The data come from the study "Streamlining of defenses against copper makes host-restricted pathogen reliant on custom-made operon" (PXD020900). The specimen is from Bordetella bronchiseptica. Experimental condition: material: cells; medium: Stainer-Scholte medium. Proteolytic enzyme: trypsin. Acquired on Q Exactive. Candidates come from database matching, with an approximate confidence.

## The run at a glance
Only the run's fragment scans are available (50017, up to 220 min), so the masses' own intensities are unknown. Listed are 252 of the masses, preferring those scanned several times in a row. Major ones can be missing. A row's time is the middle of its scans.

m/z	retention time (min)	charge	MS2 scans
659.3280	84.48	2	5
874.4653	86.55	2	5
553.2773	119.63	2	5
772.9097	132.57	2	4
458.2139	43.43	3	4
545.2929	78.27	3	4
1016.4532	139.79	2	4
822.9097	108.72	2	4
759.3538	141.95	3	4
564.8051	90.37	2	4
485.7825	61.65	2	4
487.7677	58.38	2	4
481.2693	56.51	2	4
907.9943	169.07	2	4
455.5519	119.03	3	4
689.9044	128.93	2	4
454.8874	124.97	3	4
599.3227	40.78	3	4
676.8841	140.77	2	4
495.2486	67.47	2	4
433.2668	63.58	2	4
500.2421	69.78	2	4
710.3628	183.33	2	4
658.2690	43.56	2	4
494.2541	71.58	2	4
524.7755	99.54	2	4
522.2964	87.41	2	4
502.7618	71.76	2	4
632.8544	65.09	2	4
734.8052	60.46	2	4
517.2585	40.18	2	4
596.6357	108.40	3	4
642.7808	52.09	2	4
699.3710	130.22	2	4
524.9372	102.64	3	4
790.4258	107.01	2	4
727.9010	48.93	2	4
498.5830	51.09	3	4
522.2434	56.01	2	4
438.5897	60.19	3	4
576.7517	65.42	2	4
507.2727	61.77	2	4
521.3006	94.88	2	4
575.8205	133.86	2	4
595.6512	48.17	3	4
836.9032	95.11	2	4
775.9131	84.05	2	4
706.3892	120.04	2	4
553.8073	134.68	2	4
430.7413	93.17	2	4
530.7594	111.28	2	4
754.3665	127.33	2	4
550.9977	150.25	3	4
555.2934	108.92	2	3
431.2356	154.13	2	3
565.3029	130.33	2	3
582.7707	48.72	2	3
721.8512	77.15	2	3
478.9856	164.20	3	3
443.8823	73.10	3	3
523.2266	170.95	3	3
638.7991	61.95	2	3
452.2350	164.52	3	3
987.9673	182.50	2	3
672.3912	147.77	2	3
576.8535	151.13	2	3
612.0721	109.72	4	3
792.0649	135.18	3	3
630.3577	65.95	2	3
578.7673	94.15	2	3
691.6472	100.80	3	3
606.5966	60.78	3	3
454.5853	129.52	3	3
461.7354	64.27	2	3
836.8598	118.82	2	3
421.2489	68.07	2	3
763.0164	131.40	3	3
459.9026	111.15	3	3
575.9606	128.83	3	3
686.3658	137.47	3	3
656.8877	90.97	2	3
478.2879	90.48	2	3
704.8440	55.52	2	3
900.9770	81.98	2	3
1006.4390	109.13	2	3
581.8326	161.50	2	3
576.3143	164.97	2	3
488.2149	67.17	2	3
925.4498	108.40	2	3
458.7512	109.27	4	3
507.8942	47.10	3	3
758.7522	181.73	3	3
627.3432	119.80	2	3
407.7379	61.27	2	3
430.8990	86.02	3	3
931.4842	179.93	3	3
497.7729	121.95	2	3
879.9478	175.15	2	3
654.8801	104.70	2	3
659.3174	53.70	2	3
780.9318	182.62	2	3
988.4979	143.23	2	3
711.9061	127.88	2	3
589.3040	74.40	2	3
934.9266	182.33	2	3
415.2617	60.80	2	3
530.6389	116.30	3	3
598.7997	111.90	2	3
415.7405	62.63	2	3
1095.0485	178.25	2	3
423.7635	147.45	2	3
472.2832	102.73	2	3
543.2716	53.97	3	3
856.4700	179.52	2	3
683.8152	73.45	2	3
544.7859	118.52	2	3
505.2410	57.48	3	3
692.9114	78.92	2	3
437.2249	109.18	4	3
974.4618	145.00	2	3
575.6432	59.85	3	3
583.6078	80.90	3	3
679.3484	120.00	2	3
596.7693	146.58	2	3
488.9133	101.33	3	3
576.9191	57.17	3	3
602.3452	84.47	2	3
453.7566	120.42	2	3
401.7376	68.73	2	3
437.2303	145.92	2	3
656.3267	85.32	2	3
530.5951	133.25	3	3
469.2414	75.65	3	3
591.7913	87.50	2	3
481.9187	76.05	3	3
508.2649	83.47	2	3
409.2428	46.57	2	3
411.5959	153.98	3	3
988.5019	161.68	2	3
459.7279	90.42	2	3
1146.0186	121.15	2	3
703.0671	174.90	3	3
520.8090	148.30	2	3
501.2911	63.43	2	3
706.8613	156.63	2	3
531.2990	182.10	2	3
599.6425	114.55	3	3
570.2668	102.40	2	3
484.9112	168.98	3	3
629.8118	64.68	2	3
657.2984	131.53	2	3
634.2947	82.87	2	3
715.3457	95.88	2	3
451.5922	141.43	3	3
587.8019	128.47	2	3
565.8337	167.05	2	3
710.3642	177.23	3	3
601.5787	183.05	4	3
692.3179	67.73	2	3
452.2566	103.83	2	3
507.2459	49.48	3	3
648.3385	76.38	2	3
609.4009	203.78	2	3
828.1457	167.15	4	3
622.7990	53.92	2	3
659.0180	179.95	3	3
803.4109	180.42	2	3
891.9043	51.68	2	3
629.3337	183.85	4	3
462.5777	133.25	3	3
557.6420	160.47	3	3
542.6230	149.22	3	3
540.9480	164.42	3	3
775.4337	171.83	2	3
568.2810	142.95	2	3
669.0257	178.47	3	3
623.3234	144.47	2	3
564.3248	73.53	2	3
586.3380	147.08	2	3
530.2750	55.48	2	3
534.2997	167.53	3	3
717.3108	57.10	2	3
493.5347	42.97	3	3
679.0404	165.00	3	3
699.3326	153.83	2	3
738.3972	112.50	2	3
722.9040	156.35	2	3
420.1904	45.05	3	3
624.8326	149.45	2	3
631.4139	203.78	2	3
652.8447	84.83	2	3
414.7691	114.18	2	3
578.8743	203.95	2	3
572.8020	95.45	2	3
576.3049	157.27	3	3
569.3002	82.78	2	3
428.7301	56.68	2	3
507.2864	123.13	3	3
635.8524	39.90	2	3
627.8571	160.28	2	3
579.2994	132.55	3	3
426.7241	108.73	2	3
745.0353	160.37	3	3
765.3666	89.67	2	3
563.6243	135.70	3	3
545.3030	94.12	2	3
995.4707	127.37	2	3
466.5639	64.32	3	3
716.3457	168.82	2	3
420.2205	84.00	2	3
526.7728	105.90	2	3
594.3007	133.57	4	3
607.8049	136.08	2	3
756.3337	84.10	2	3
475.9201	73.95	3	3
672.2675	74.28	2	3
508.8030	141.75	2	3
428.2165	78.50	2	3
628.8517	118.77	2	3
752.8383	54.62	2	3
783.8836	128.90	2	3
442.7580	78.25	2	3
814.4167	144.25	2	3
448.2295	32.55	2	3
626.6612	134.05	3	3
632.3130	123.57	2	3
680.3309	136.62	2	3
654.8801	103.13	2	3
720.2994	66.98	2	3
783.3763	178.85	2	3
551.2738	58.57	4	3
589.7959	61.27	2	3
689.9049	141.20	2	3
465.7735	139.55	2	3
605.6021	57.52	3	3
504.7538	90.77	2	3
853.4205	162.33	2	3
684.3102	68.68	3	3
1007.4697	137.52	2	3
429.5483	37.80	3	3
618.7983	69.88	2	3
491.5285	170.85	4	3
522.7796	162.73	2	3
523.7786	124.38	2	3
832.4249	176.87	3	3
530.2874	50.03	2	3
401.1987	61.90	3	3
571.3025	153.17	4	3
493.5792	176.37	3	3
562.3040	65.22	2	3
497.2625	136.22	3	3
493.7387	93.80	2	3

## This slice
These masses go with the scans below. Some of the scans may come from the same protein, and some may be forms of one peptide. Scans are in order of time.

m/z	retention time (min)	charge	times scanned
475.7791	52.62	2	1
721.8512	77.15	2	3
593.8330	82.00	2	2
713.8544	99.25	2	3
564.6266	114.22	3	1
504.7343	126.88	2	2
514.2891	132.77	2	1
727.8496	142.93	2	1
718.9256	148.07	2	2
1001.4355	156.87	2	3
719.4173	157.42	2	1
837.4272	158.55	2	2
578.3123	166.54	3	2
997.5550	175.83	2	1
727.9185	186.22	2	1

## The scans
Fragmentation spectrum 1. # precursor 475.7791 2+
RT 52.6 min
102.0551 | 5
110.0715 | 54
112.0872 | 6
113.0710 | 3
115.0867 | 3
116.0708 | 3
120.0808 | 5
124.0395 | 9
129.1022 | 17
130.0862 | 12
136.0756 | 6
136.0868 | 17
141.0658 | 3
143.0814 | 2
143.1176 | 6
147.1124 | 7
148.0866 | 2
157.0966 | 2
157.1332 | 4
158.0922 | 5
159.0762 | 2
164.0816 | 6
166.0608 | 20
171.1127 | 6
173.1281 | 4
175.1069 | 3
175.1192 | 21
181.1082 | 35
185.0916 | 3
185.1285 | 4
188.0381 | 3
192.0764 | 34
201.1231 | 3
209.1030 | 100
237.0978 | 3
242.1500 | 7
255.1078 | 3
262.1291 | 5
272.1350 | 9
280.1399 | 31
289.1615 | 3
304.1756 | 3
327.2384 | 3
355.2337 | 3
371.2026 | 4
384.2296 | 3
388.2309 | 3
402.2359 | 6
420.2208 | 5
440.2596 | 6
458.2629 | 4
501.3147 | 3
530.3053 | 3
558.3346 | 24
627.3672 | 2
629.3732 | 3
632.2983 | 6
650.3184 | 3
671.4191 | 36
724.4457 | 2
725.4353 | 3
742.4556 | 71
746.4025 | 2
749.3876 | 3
Leading candidate: AHALGLVNR - very high, 99%
From: Carnitinyl-CoA dehydratase (BB4082, A0A0H3LRQ6)
Marked peaks: imm(H) (110.07), imm(R-17) (112.09), internal-LG-28 (143.12), internal-AL-28 (157.13), y1-17 (158.09), internal-LG (171.11), y1 (175.12), a2 (181.11), internal-AL (185.13), b2 (209.10), internal-ALG (242.15), b3-18 (262.13), y2-17 (272.14), b3 (280.14), y2 (289.16), internal-ALGL (355.23), y3-17 (371.20), y3 (388.23), y8^2 (440.26), y4 (501.31), y5 (558.33), y6 (671.42), y7-17 (725.44), y7 (742.46)

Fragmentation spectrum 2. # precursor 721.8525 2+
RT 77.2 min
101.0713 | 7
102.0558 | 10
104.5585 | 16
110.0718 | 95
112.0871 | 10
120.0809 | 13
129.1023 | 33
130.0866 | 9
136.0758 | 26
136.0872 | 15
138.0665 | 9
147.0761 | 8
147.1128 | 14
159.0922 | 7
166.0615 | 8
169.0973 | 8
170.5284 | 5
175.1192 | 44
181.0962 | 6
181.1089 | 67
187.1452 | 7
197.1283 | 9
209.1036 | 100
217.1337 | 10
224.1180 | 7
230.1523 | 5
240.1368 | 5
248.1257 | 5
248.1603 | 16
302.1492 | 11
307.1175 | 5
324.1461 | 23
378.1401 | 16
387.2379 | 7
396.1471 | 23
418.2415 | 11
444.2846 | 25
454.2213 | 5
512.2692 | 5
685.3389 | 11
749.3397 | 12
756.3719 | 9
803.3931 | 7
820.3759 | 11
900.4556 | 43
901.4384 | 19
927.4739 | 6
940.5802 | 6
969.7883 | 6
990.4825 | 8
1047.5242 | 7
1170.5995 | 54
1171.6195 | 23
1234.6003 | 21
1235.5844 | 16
Leading candidate: HAPFGLAGGGAGAM(+15.99)GR - high, 90%
From: Hydantoinase B/oxoprolinase (L490_2794, A0ABR4RJK1)
Marked peaks: imm(H) (110.07), imm(R-17) (112.09), imm(F) (120.08), y1 (175.12), a2 (181.11), b2 (209.10), internal-PFG (302.15), y9-64 (685.34), y9 (749.34), y10-64 (756.37), y10 (820.38), y12 (990.48), y14-64 (1170.60), y14 (1234.60)

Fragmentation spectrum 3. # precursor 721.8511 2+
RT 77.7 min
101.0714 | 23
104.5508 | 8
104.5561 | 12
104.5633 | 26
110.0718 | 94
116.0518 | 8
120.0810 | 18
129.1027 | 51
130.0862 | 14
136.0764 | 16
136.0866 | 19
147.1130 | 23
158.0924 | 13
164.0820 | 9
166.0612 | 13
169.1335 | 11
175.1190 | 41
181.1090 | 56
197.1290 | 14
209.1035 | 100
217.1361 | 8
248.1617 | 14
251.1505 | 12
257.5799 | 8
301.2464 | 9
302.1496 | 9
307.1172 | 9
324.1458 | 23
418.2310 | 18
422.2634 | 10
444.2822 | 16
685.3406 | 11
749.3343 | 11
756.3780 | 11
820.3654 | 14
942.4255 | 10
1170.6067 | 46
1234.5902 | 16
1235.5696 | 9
Same precursor as scan 2. Shared peaks include that scan's b2, y1, y9, y10 and y14.
Leading candidate: HAPFGLAGGGAGAM(+15.99)GR - high, 90%
From: Hydantoinase B/oxoprolinase (L490_2794, A0ABR4RJK1)
Marked peaks: imm(H) (110.07), imm(F) (120.08), y1-17 (158.09), y1 (175.12), a2 (181.11), b2 (209.10), internal-PFG (302.15), y9-64 (685.34), y9 (749.33), y10-64 (756.38), y10 (820.37), y14-64 (1170.61), y14 (1234.59)

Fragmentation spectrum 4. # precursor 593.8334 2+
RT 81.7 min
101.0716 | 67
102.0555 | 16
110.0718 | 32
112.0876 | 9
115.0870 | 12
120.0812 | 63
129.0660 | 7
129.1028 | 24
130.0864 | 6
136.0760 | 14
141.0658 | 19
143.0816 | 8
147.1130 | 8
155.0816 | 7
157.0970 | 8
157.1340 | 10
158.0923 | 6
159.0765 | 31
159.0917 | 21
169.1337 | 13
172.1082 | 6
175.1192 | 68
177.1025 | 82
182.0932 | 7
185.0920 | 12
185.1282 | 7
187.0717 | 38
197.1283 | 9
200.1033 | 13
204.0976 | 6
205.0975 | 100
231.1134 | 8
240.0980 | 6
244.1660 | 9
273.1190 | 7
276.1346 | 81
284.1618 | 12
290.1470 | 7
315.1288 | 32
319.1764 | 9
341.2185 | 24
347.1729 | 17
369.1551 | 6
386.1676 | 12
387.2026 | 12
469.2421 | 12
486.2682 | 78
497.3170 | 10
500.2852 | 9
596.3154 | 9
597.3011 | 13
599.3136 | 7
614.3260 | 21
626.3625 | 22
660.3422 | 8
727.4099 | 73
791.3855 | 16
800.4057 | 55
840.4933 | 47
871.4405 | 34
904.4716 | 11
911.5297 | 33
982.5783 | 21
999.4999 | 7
Leading candidate: GFAALTERPPK - very high, 99%
From: Carnitinyl-CoA dehydratase (BB4082, A0A0H3LRQ6)
Marked peaks: imm(E) (102.06), imm(R-17) (112.09), internal-AA-28 (115.09), imm(F) (120.08), y1-18 (129.10), y1-17 (130.09), internal-AA (143.08), y1 (147.11), internal-AL-28 (157.13), a2 (177.10), internal-AL (185.13), b2 (205.10), y2 (244.17), b3 (276.13), a4 (319.18), y3 (341.22), b4 (347.17), y4 (497.32), internal-LTER (500.29), y5 (626.36), y6 (727.41), y7 (840.49), y8 (911.53)
Probably mixed in: GEQAWQPVDR (2+), giving y1 (175.12), b2 (187.07), y2 (290.15), b3 (315.13), b4 (386.17), y4 (486.27), y5 (614.33), y6 (800.41), y7 (871.44), y8 (999.50)

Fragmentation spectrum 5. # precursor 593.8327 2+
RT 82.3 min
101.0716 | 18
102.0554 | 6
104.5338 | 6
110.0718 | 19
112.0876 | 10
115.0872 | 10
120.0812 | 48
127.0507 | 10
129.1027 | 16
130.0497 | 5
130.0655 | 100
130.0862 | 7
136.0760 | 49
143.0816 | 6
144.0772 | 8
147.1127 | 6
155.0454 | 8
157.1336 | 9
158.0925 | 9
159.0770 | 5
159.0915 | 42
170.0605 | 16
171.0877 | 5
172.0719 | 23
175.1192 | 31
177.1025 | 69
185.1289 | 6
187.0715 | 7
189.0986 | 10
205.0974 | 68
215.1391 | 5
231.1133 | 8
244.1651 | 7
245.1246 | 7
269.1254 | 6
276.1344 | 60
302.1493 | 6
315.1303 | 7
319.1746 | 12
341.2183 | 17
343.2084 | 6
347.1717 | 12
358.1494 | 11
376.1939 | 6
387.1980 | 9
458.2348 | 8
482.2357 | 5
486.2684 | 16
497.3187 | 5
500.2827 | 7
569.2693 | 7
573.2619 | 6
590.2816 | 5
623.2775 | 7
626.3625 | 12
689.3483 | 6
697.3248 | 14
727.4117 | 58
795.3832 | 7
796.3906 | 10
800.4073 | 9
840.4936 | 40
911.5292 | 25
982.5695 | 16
The same precursor as scan 4. Shared peaks include that scan's y1, y2, y3, y4, y5, y6, y7 and y8.
Leading candidate: GFAALTERPPK - very high, 99%
From: Carnitinyl-CoA dehydratase (BB4082, A0A0H3LRQ6)
Marked peaks: imm(E) (102.06), imm(R-17) (112.09), internal-AA-28 (115.09), imm(F) (120.08), y1-18 (129.10), y1-17 (130.09), internal-AA (143.08), y1 (147.11), internal-AL-28 (157.13), a2 (177.10), internal-AL (185.13), b2 (205.10), internal-LT (215.14), y2 (244.17), b3 (276.13), a4 (319.17), y3 (341.22), b4 (347.17), internal-TER (387.20), y4 (497.32), internal-LTER (500.28), y5 (626.36), y6 (727.41), y7 (840.49), y8 (911.53), y9 (982.57)

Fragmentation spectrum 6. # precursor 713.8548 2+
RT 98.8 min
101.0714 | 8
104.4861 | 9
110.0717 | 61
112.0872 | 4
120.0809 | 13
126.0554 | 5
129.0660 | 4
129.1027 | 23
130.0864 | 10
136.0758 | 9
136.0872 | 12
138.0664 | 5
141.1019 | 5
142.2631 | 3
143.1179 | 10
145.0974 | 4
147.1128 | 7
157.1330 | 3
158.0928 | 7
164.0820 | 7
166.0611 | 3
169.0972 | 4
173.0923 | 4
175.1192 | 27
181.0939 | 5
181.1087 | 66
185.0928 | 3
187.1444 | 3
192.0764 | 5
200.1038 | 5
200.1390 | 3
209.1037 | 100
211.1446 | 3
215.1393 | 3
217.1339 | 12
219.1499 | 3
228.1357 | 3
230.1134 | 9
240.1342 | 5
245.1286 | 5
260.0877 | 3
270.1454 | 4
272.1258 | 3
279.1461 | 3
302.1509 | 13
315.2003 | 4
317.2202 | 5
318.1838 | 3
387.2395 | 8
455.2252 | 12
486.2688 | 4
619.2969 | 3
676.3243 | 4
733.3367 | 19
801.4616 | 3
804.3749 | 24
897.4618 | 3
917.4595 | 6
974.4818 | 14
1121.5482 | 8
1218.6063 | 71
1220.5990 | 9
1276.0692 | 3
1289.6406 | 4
Compared with scan 3, the neutral mass is about 15.99 Da lighter. The peaks in common include scan 3's b2 and y1. Shifted by that mass: that scan's y9 to 733.34, y10 to 804.37, y14 to 1218.61.
Leading candidate: HAPFGLAGGGAGAMGR - very high, 99%
From: Hydantoinase B/oxoprolinase (L490_2794, A0ABR4RJK1)
Marked peaks: internal-AG-28 (101.07), imm(H) (110.07), imm(R-17) (112.09), imm(F) (120.08), internal-AG (129.07), internal-AP-28 (141.10), y1-17 (158.09), internal-AP (169.10), y1 (175.12), a2 (181.11), internal-AGA (200.10), b2 (209.10), internal-PF-28 (217.13), internal-PF (245.13), internal-PFG (302.15), internal-PFGLA (486.27), y7 (619.30), y8 (676.32), y9 (733.34), y10 (804.37), y11 (917.46), y12 (974.48), y13 (1121.55), y14 (1218.61), y15 (1289.64)

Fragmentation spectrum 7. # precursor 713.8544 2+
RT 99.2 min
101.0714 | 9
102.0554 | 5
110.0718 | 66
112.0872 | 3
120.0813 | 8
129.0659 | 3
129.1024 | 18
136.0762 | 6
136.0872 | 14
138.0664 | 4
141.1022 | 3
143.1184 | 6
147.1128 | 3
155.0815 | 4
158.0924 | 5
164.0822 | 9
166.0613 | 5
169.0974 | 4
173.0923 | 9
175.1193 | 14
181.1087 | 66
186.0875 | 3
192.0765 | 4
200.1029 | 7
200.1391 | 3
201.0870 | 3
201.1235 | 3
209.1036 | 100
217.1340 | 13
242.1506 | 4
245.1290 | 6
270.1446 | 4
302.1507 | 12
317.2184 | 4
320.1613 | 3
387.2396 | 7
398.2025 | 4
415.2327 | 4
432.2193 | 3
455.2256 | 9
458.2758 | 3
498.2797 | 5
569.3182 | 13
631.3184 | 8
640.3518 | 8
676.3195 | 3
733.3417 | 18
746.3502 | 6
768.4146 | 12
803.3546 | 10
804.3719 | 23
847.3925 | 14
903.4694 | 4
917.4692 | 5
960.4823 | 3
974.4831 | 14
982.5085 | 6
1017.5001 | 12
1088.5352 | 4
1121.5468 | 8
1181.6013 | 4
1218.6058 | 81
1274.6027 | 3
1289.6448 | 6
The same precursor as scan 6. Shared peaks include scan 6's y8, y9, y10, y11, y12, y13, y14 and y15.
Leading candidate: HAPFGLAGGGAGAMGR - very high, 99%
From: Hydantoinase B/oxoprolinase (L490_2794, A0ABR4RJK1)
Marked peaks: internal-AG-28 (101.07), imm(H) (110.07), imm(R-17) (112.09), imm(F) (120.08), internal-AG (129.07), internal-AP-28 (141.10), y1-17 (158.09), internal-AP (169.10), y1 (175.12), a2 (181.11), internal-AGG (186.09), internal-AGA (200.10), b2 (209.10), internal-PF-28 (217.13), internal-GLA (242.15), internal-PF (245.13), internal-PFG (302.15), internal-PFGL (415.23), y8 (676.32), y9 (733.34), y10 (804.37), y11 (917.47), y12 (974.48), y13 (1121.55), y14 (1218.61), y15 (1289.64)
Probably mixed in: RAQAAAAQVDAAGITDAEQAGR (3+), giving b5 (498.28), b6 (569.32), y6 (631.32), b7 (640.35), b8 (768.41), y8 (847.39), b10 (982.51), y10 (1017.50), y11 (1088.54), b13 (1181.60), y13 (1274.60)

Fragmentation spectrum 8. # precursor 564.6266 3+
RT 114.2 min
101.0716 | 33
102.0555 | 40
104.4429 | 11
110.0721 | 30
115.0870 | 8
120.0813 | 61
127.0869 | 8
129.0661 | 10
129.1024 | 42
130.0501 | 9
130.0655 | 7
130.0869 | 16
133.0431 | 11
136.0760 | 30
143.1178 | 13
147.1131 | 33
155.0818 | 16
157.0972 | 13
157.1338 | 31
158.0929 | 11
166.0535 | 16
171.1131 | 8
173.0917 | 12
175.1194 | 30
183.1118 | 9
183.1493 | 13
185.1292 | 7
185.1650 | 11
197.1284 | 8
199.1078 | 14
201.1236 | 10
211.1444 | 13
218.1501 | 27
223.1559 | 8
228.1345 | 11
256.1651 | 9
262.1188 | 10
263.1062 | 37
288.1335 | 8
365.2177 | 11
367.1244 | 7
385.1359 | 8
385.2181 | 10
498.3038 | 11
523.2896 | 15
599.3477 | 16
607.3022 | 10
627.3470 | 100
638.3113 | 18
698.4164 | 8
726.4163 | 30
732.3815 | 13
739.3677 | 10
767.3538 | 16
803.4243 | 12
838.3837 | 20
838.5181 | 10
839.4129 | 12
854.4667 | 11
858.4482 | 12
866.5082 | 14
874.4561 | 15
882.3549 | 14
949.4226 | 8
Leading candidate: QRPQVTEIFTSADAK at M+1 - very low, 20%; or QRPQ(+0.98)VTEIFTSADAK - very low, 15%
Deamidation and a 13C precursor both add about 1 Da.
From: Carnitinyl-CoA dehydratase (BB4082, A0A0H3LRQ6), if the peptide is right
Marked peaks (top candidate): a1 (101.07), imm(E) (102.06), imm(F) (120.08), y1-18 (129.10), y1-17 (130.09), y1 (147.11), y2-17 (201.12), y2 (218.15), y6-17^2 (288.13), y7 (739.37)

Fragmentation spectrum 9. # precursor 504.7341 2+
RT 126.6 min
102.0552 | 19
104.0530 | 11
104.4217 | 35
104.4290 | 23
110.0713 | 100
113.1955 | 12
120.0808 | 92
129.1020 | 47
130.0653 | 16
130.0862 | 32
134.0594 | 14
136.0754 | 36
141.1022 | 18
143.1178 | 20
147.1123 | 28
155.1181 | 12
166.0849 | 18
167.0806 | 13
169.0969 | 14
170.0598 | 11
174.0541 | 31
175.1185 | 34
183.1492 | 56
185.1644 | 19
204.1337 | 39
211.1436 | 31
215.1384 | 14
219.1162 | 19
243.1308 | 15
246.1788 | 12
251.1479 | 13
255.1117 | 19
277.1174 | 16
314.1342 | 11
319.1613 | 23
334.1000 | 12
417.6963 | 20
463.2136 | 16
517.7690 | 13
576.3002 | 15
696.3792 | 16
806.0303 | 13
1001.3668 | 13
Leading candidate: unidentified

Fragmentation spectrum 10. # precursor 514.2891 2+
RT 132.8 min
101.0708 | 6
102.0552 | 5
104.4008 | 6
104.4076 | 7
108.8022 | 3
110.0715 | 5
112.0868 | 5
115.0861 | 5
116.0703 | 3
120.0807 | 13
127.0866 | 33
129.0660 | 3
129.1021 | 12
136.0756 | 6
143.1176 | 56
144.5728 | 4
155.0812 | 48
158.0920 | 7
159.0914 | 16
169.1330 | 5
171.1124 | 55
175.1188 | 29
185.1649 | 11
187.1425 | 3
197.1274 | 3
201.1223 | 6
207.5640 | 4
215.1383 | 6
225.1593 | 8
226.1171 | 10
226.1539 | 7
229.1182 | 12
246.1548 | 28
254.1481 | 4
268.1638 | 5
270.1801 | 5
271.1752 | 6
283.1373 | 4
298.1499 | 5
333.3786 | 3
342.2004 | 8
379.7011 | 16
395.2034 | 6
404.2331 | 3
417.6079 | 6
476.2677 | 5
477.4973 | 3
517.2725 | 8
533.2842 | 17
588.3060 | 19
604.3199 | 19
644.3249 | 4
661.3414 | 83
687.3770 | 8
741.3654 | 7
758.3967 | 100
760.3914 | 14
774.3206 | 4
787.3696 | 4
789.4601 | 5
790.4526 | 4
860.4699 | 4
Leading candidate: GLVPGAGGMLR - very high, 99%
From: Carnitinyl-CoA dehydratase (BB4082, A0A0H3LRQ6)
Marked peaks: internal-GA-28 (101.07), imm(R-17) (112.09), internal-PG-28 (127.09), internal-GA (129.07), a2 (143.12), internal-PG (155.08), y1-17 (158.09), internal-VP-28 (169.13), b2 (171.11), y1 (175.12), internal-VP (197.13), internal-PGA (226.12), internal-VPG (254.15), b3 (270.18), y2-17 (271.18), internal-PGAG (283.14), y8^2 (379.70), y4 (476.27), y5 (533.28), y6 (604.32), y7 (661.34), y8-17 (741.37), y8 (758.40)

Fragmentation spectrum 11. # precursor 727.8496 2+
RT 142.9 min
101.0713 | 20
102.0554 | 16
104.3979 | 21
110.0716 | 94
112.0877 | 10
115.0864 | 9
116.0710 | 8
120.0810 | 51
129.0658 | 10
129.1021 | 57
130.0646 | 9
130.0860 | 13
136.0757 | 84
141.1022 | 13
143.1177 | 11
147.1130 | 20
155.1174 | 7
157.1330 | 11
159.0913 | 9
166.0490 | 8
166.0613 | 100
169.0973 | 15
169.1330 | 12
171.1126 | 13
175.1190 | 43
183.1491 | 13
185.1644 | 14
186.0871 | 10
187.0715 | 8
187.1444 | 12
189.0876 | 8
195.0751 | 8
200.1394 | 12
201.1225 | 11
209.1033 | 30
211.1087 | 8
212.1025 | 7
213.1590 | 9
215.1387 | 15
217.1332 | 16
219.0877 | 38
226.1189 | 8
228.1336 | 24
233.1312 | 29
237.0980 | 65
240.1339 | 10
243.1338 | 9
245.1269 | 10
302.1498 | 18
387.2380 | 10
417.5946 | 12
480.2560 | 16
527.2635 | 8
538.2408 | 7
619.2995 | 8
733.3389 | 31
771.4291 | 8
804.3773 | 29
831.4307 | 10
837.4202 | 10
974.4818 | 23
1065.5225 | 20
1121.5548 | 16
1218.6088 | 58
Compared with scan 6, the neutral mass is about 27.99 Da heavier. Shared peaks include scan 6's y1, y7, y9, y10, y12, y13 and y14. Shifted by that mass: that scan's b2 to 237.10.
Leading candidate: (+27.99)-HAPFGLAGGGAGAMGR - high, 85%
From: Hydantoinase B/oxoprolinase (L490_2794, A0ABR4RJK1)
Marked peaks: internal-AG-28 (101.07), imm(H) (110.07), imm(R-17) (112.09), imm(F) (120.08), internal-AG (129.07), internal-AP-28 (141.10), internal-GL-28 (143.12), b1 (166.06), internal-AP (169.10), internal-GL (171.11), y1 (175.12), internal-AGG (186.09), a2 (209.10), internal-PF-28 (217.13), b2-18 (219.09), b2 (237.10), internal-PF (245.13), internal-PFG (302.15), b5 (538.24), y7 (619.30), y9 (733.34), y10 (804.38), y12 (974.48), y13 (1121.55), y14 (1218.61)

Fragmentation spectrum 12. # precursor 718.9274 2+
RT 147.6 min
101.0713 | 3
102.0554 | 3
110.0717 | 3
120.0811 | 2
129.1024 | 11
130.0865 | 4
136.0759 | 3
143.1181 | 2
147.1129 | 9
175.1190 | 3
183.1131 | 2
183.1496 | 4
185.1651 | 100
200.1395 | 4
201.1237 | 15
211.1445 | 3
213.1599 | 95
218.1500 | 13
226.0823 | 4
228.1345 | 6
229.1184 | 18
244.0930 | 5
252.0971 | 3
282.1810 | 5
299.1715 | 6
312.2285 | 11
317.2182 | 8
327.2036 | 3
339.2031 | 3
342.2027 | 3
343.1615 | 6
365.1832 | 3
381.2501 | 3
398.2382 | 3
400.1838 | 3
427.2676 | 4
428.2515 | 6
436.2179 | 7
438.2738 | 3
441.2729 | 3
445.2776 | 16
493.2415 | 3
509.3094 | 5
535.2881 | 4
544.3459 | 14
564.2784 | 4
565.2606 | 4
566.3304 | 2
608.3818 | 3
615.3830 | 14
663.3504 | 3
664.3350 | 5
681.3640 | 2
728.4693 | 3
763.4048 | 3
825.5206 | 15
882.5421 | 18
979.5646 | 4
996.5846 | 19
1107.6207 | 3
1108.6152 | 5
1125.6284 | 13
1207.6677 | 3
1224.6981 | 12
Leading candidate: VIVENGPLAVQVAK - very high, 99%
From: Carnitinyl-CoA dehydratase (BB4082, A0A0H3LRQ6)
Marked peaks: imm(Q) (101.07), imm(E) (102.06), y1-18 (129.10), y1-17 (130.09), y1 (147.11), internal-PL-28 (183.15), a2 (185.17), y2-18 (200.14), y2-17 (201.12), internal-PL (211.14), b2 (213.16), y2 (218.15), internal-EN-18 (226.08), internal-VQ (228.13), internal-VE (229.12), internal-EN (244.09), internal-PLA (282.18), internal-AVQ (299.17), b3 (312.23), y3 (317.22), internal-VQV (327.20), internal-GPLA (339.20), internal-IVE (342.20), internal-VEN (343.16), internal-PLAV (381.25), internal-AVQV (398.24), internal-VENG (400.18), y4-18 (427.27), y4-17 (428.25), b4 (441.27), y4 (445.28), internal-PLAVQ (509.31), y5 (544.35), internal-PLAVQV (608.38), y6 (615.38), y7 (728.47), y8 (825.52), y9 (882.54), y10-17 (979.56), y10 (996.58), y11-18 (1107.62), y11 (1125.63), y12-17 (1207.67), y12 (1224.70)

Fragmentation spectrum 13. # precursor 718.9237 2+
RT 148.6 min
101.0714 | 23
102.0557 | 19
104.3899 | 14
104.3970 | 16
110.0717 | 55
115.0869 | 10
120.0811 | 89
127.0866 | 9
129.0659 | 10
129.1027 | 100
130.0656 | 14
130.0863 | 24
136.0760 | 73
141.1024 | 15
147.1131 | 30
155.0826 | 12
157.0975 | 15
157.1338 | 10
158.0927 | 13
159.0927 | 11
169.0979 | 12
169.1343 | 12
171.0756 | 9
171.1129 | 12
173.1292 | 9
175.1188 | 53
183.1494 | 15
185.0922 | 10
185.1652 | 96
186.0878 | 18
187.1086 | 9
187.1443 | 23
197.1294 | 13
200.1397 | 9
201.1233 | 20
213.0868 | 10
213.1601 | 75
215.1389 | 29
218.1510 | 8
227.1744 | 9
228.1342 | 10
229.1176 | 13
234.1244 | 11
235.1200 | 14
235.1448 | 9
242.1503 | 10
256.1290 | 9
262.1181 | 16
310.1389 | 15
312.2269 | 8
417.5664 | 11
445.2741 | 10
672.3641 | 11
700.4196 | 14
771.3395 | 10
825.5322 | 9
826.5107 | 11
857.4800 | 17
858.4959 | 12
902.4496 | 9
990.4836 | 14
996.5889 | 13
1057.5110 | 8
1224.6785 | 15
The same precursor as scan 12. The peaks in common include scan 12's b2, b3, y1, y2, y4, y8, y10 and y12.
Leading candidate: VIVENGPLAVQVAK - very high, 99%
From: Carnitinyl-CoA dehydratase (BB4082, A0A0H3LRQ6)
Marked peaks: imm(Q) (101.07), imm(E) (102.06), y1-18 (129.10), y1-17 (130.09), y1 (147.11), a2 (185.17), y2-18 (200.14), y2-17 (201.12), b2 (213.16), y2 (218.15), b3 (312.23), y4 (445.27), y8 (825.53), y10 (996.59), y12 (1224.68)

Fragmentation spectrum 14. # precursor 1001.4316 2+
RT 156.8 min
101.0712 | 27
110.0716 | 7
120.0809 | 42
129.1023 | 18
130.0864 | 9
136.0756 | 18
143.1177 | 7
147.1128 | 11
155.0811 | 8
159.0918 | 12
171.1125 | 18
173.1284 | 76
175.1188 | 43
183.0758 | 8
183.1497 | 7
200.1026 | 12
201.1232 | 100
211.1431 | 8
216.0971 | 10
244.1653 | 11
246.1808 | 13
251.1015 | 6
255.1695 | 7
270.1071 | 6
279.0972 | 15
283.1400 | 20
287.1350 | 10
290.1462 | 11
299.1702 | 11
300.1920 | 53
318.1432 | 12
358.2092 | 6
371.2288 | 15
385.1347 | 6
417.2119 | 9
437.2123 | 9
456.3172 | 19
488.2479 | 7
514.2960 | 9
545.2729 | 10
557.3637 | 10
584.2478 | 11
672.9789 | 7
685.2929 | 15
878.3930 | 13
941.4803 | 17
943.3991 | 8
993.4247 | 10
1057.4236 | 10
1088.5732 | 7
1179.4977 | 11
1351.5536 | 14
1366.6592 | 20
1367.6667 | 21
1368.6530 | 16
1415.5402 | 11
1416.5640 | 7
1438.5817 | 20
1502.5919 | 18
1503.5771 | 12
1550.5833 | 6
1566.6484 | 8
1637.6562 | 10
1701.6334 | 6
Leading candidate: SIVAQSGDWDQETM(+15.99)FDR at M+1 - moderate, 65%; or SIVAQ(+0.98)SGDWDQETM(+15.99)FDR - very low, 30%
Deamidation and a 13C precursor both add about 1 Da.
From: Carnitinyl-CoA dehydratase (BB4082, A0A0H3LRQ6)
Marked peaks (top candidate): imm(Q) (101.07), imm(F) (120.08), internal-VA-28 (143.12), imm(W) (159.09), internal-VA (171.11), a2 (173.13), y1 (175.12), internal-AQ (200.10), b2 (201.12), internal-QS (216.10), internal-AQS (287.14), y2 (290.15), internal-VAQ (299.17), b3 (300.19), b4 (371.23), y3 (437.21), y4 (584.25), y5 (685.29), y8-64 (993.42), y8 (1057.42), y9-64 (1179.50), y11-64 (1351.55), y11 (1415.54), y12-64 (1438.58), y12 (1502.59), y13-64 (1566.65)

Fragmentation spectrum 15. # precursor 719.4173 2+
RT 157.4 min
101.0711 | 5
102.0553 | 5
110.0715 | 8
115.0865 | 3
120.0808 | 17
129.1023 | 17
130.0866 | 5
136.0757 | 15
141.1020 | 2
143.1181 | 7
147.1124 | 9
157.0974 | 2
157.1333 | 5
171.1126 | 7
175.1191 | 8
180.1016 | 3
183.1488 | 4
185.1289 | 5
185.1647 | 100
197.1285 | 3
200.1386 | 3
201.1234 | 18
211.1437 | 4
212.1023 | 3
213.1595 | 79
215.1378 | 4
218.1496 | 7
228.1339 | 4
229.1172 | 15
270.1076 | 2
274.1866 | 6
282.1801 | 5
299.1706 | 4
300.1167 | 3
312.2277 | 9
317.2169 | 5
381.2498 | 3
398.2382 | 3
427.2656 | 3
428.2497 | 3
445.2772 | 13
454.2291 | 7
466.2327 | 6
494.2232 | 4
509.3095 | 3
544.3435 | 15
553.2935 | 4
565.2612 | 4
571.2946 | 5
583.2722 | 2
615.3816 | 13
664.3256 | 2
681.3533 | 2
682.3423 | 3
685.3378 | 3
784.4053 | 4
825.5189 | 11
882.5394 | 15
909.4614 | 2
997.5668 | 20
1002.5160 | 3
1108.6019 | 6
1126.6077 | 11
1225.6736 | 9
Compared with scan 12, the neutral mass is about 0.98 Da heavier. The peaks in common include scan 12's y1, y2, y3, y4, y5, y6, y8 and y9. Moved by the same mass: that scan's y10 to 997.57, y11 to 1126.61, y12 to 1225.67.
Leading candidate: VIVEN(+0.98)GPLAVQVAK - very high, 99%
From: Carnitinyl-CoA dehydratase (BB4082, A0A0H3LRQ6)
Marked peaks: imm(Q) (101.07), imm(E) (102.06), y1-18 (129.10), y1-17 (130.09), internal-AV-28 (143.12), y1 (147.11), internal-LA-28 (157.13), internal-AV (171.11), internal-PL-28 (183.15), internal-LA (185.13), a2 (185.16), y2-18 (200.14), y2-17 (201.12), internal-PL (211.14), b2 (213.16), y2 (218.15), internal-VQ (228.13), internal-VE (229.12), internal-N(+0.98)GP (270.11), internal-PLA (282.18), internal-AVQ (299.17), b3 (312.23), y3 (317.22), internal-PLAV (381.25), internal-AVQV (398.24), y4-18 (427.27), y4-17 (428.25), y4 (445.28), internal-PLAVQ (509.31), y5 (544.34), y6 (615.38), y8 (825.52), y9 (882.54), y10 (997.57), y11-18 (1108.60), y11 (1126.61), y12 (1225.67)

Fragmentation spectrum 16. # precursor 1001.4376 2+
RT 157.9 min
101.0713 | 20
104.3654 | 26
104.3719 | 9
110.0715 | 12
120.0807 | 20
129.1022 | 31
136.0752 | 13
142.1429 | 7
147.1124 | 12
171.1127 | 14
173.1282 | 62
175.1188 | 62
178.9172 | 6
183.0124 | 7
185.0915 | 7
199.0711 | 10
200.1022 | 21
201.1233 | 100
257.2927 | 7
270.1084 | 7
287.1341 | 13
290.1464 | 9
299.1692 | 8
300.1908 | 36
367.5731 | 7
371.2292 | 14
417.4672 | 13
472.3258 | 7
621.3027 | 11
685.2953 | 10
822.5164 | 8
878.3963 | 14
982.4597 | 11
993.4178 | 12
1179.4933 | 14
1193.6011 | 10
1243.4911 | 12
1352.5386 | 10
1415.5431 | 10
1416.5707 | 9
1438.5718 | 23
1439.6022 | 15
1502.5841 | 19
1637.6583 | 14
Leading candidate: SIVAQSGDWDQETM(+15.99)FDR at M+1 - very high, 99%
From: Carnitinyl-CoA dehydratase (BB4082, A0A0H3LRQ6)
Marked peaks: imm(Q) (101.07), imm(F) (120.08), internal-VA (171.11), a2 (173.13), y1 (175.12), internal-AQ (200.10), b2 (201.12), internal-AQS (287.13), y2 (290.15), internal-VAQ (299.17), b3 (300.19), b4 (371.23), y5-64 (621.30), y5 (685.30), y7-64 (878.40), y9 (1243.49), y11 (1415.54), y12 (1502.58)

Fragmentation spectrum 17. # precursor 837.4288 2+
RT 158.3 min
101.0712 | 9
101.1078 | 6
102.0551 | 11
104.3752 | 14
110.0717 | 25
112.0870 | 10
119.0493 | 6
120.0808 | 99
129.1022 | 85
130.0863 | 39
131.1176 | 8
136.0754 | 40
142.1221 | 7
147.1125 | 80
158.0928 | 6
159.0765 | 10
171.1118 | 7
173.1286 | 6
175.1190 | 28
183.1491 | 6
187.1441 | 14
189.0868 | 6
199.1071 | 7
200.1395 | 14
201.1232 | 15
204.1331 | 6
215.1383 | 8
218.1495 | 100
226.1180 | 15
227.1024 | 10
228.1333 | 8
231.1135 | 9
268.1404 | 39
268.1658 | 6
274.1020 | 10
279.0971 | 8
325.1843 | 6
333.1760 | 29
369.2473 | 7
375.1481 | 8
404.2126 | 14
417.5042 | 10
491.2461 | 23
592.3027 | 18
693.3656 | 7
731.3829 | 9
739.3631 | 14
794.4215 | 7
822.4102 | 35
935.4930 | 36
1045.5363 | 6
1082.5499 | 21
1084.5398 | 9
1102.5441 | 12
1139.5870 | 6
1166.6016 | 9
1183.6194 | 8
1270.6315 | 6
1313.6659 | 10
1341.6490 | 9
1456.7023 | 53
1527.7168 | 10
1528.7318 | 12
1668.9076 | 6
Leading candidate: (-17.03)-QRPQVTEIFTSADAK - very high, 99%
From: Carnitinyl-CoA dehydratase (BB4082, A0A0H3LRQ6)
Marked peaks: imm(Q) (101.07), imm(K) (101.11), imm(E) (102.06), imm(R-17) (112.09), imm(F) (120.08), y1-18 (129.10), y1-17 (130.09), y1 (147.11), internal-SA (159.08), internal-TS (189.09), y2-18 (200.14), y2-17 (201.12), y2 (218.15), internal-PQ (226.12), internal-QV (228.13), b2 (268.14), internal-SAD (274.10), internal-PQV (325.18), y3 (333.18), internal-TSAD (375.15), y4 (404.21), y5 (491.25), b6 (693.37), y7 (739.36), b7 (822.41), b8 (935.49), b9 (1082.55), b10 (1183.62), b11 (1270.63), b13 (1456.70)

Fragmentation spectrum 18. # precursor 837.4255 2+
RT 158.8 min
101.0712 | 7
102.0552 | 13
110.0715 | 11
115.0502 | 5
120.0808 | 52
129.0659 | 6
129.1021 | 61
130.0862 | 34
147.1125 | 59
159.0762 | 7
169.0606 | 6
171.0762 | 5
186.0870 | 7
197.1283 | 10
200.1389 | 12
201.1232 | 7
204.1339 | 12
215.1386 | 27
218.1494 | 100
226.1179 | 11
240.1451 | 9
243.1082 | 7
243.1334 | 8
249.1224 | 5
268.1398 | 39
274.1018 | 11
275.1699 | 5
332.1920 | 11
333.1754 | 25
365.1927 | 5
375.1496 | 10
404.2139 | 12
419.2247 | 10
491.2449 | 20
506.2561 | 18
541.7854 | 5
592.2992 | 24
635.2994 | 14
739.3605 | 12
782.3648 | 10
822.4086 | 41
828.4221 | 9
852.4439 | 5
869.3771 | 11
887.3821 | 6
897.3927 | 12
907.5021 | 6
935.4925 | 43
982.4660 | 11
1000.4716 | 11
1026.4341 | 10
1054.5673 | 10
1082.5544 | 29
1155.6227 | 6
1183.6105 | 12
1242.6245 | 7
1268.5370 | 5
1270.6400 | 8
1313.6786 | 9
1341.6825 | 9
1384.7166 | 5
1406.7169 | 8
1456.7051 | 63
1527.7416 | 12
The same precursor as scan 17. The peaks in common include that scan's b11, b13, y1, y2, y3, y4, y5 and y7.
Leading candidate: (-17.03)-QRPQVTEIFTSADAK - very high, 99%
From: Carnitinyl-CoA dehydratase (BB4082, A0A0H3LRQ6)
Marked peaks: imm(Q) (101.07), imm(E) (102.06), imm(F) (120.08), y1-18 (129.10), y1-17 (130.09), y1 (147.11), internal-SA (159.08), y2-18 (200.14), y2-17 (201.12), y2 (218.15), internal-PQ (226.12), a2 (240.15), internal-FT (249.12), b2 (268.14), internal-SAD (274.10), y3 (333.18), b3 (365.19), internal-TSAD (375.15), y4 (404.21), y5 (491.24), b9^2 (541.79), y7 (739.36), b7 (822.41), parent-18^2 (828.42), y8 (852.44), a8 (907.50), b8 (935.49), a9 (1054.57), b9 (1082.55), b10 (1183.61), b11 (1270.64), a12 (1313.68), b12 (1341.68), y13 (1406.72), b13 (1456.71), b14 (1527.74)
Probably mixed in: EIETYHNLLEGGQEDFESSGAGK (3+), giving y2 (204.13), b2 (243.13), y3 (275.17), y4 (332.19), y5 (419.22), y6 (506.26), y7 (635.30), y8 (782.36), b7 (887.38), y9 (897.39), b8 (1000.47), y10 (1026.43), y13 (1268.54)

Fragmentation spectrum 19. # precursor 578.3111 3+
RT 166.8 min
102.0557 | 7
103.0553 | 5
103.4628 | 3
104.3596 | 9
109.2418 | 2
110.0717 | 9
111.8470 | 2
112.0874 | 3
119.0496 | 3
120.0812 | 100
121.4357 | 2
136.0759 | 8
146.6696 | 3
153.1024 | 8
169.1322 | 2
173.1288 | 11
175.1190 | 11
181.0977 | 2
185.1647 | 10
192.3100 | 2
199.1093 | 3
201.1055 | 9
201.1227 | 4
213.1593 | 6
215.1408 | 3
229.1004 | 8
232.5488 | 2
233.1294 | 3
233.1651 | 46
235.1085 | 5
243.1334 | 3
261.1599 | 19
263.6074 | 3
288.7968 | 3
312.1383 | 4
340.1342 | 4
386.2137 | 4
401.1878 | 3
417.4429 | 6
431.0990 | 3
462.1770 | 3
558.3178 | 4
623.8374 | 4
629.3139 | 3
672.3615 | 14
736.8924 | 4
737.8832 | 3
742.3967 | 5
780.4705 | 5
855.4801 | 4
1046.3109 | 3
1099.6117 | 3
Leading candidate: FLEPMTAAILSNNRR - high, 90%
From: Hydantoinase B/oxoprolinase (L490_2794, A0ABR4RJK1)
Marked peaks: imm(E) (102.06), imm(R-17) (112.09), imm(F) (120.08), internal-LS-28 (173.13), y1 (175.12), internal-PM-28 (201.11), internal-LS (201.12), internal-LE-28 (215.14), internal-PM (229.10), a2 (233.17), internal-LE (243.13), b2 (261.16), internal-PMTA (401.19), y10^2 (558.32), y11^2 (623.84), y5-17 (629.31), y12^2 (672.36), y13^2 (736.89), y6-17 (742.40), y7-17 (855.48)

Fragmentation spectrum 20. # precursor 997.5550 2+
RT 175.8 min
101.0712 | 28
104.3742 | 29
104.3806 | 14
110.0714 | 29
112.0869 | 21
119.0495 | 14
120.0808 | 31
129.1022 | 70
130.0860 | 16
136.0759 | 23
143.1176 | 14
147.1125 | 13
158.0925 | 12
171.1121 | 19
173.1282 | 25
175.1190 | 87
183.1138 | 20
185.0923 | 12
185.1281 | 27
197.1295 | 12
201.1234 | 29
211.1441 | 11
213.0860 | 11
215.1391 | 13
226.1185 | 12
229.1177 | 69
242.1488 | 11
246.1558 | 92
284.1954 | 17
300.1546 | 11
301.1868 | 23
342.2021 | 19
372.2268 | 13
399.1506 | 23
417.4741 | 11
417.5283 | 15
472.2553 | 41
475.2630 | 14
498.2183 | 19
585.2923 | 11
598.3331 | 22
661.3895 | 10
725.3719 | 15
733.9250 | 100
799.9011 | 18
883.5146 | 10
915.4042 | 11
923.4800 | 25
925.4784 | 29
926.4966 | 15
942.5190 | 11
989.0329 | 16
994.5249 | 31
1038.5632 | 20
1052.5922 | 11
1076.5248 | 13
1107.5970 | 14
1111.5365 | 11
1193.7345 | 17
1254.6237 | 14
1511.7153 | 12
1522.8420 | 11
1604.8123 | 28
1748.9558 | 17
Leading candidate: VEIADGIQIITVNRPEAR - high, 90%
From: Carnitinyl-CoA dehydratase (BB4082, A0A0H3LRQ6)
Marked peaks: imm(Q) (101.07), imm(R-17) (112.09), internal-GI-28 (143.12), y1-17 (158.09), internal-GI (171.11), y1 (175.12), internal-IA (185.13), internal-IT-18 (197.13), a2 (201.12), internal-IT (215.14), b2 (229.12), internal-IQ (242.15), y2 (246.16), internal-IAD (300.15), b3 (342.20), y4 (472.26), b6 (585.29), y6-17 (725.37), y13^2 (733.93), y16^2 (883.51), y8-17 (925.48), y8 (942.52), parent-17^2 (989.03), y9-17 (1038.56), b10 (1052.59), b14 (1522.84), b16 (1748.96)

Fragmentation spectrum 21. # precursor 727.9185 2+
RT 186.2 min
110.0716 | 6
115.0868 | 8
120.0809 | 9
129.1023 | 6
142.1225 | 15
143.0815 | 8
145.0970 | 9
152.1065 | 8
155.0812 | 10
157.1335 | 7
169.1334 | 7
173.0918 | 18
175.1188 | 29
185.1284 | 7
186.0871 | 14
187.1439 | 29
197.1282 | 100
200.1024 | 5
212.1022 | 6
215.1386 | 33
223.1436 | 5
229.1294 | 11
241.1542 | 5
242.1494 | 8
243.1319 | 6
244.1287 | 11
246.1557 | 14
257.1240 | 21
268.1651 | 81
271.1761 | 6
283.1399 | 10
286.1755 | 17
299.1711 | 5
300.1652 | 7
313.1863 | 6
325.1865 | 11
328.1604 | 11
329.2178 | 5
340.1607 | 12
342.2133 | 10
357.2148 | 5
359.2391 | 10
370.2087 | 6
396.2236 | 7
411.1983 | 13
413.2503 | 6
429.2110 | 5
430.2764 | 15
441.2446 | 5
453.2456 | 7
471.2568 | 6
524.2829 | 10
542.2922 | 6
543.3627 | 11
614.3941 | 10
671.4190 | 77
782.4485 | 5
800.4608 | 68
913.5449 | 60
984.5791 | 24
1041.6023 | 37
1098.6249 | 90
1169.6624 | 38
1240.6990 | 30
Leading candidate: LTAAGGALEGALALAR - very high, 99%
From: Carnitinyl-CoA dehydratase (BB4082, A0A0H3LRQ6)
Marked peaks: internal-AA-28 (115.09), internal-AA (143.08), internal-TA-28 (145.10), internal-TA-18 (155.08), internal-AL-28 (157.13), internal-TA (173.09), y1 (175.12), internal-AL (185.13), internal-AGG (186.09), a2 (187.14), b2-18 (197.13), internal-AAG (200.10), b2 (215.14), y2-17 (229.13), internal-GAL (242.15), internal-LE (243.13), internal-TAA (244.13), y2 (246.16), internal-AAGG (257.12), b3-18 (268.17), b3 (286.18), internal-GGAL (299.17), internal-GALA (313.19), a4 (329.22), y3-17 (342.21), b4 (357.21), y3 (359.24), b5-18 (396.22), y4-17 (413.25), y4 (430.28), b6-18 (453.25), b6 (471.26), b7-18 (524.28), b7 (542.29), y5 (543.36), y6 (614.39), y7 (671.42), y8-18 (782.45), y8 (800.46), y9 (913.54), y10 (984.58), y11 (1041.60), y12 (1098.62), y13 (1169.66), y14 (1240.70)

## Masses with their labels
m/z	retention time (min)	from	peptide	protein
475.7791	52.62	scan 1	AHALGLVNR	Carnitinyl-CoA dehydratase (A0A0H3LRQ6)
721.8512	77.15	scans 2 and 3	HAPFGLAGGGAGAM(+15.99)GR	Hydantoinase B/oxoprolinase (A0ABR4RJK1)
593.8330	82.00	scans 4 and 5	GFAALTERPPK	Carnitinyl-CoA dehydratase (A0A0H3LRQ6)
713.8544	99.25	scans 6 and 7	HAPFGLAGGGAGAMGR	Hydantoinase B/oxoprolinase (A0ABR4RJK1)
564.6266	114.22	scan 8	QRPQVTEIFTSADAK at M+1 (only a guess)	Carnitinyl-CoA dehydratase (A0A0H3LRQ6), if the peptide is right
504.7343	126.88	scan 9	unknown	-
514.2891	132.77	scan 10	GLVPGAGGMLR	Carnitinyl-CoA dehydratase (A0A0H3LRQ6)
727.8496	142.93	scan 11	(+27.99)-HAPFGLAGGGAGAMGR	Hydantoinase B/oxoprolinase (A0ABR4RJK1)
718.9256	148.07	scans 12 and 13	VIVENGPLAVQVAK	Carnitinyl-CoA dehydratase (A0A0H3LRQ6)
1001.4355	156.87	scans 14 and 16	SIVAQSGDWDQETM(+15.99)FDR at M+1	Carnitinyl-CoA dehydratase (A0A0H3LRQ6)
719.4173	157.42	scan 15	VIVEN(+0.98)GPLAVQVAK	Carnitinyl-CoA dehydratase (A0A0H3LRQ6)
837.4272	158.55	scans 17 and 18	(-17.03)-QRPQVTEIFTSADAK	Carnitinyl-CoA dehydratase (A0A0H3LRQ6)
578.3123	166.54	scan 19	FLEPMTAAILSNNRR	Hydantoinase B/oxoprolinase (A0ABR4RJK1)
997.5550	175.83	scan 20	VEIADGIQIITVNRPEAR	Carnitinyl-CoA dehydratase (A0A0H3LRQ6)
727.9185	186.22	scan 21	LTAAGGALEGALALAR	Carnitinyl-CoA dehydratase (A0A0H3LRQ6)

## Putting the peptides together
- Scans 1, 4, 5, 10, 12, 13, 14, 15, 16, 17, 18, 20 and 21: 8 peptides of Carnitinyl-CoA dehydratase (BB4082, A0A0H3LRQ6). These scans cover residues 7-24, 82-92, 133-143 and 168-238 of its 255 residues. Scan 8 may belong here too.
- Scans 2, 3, 6, 7, 11 and 19: 2 peptides of Hydantoinase B/oxoprolinase (L490_2794, A0ABR4RJK1). These scans cover residues 1137-1167 of its 1207 residues.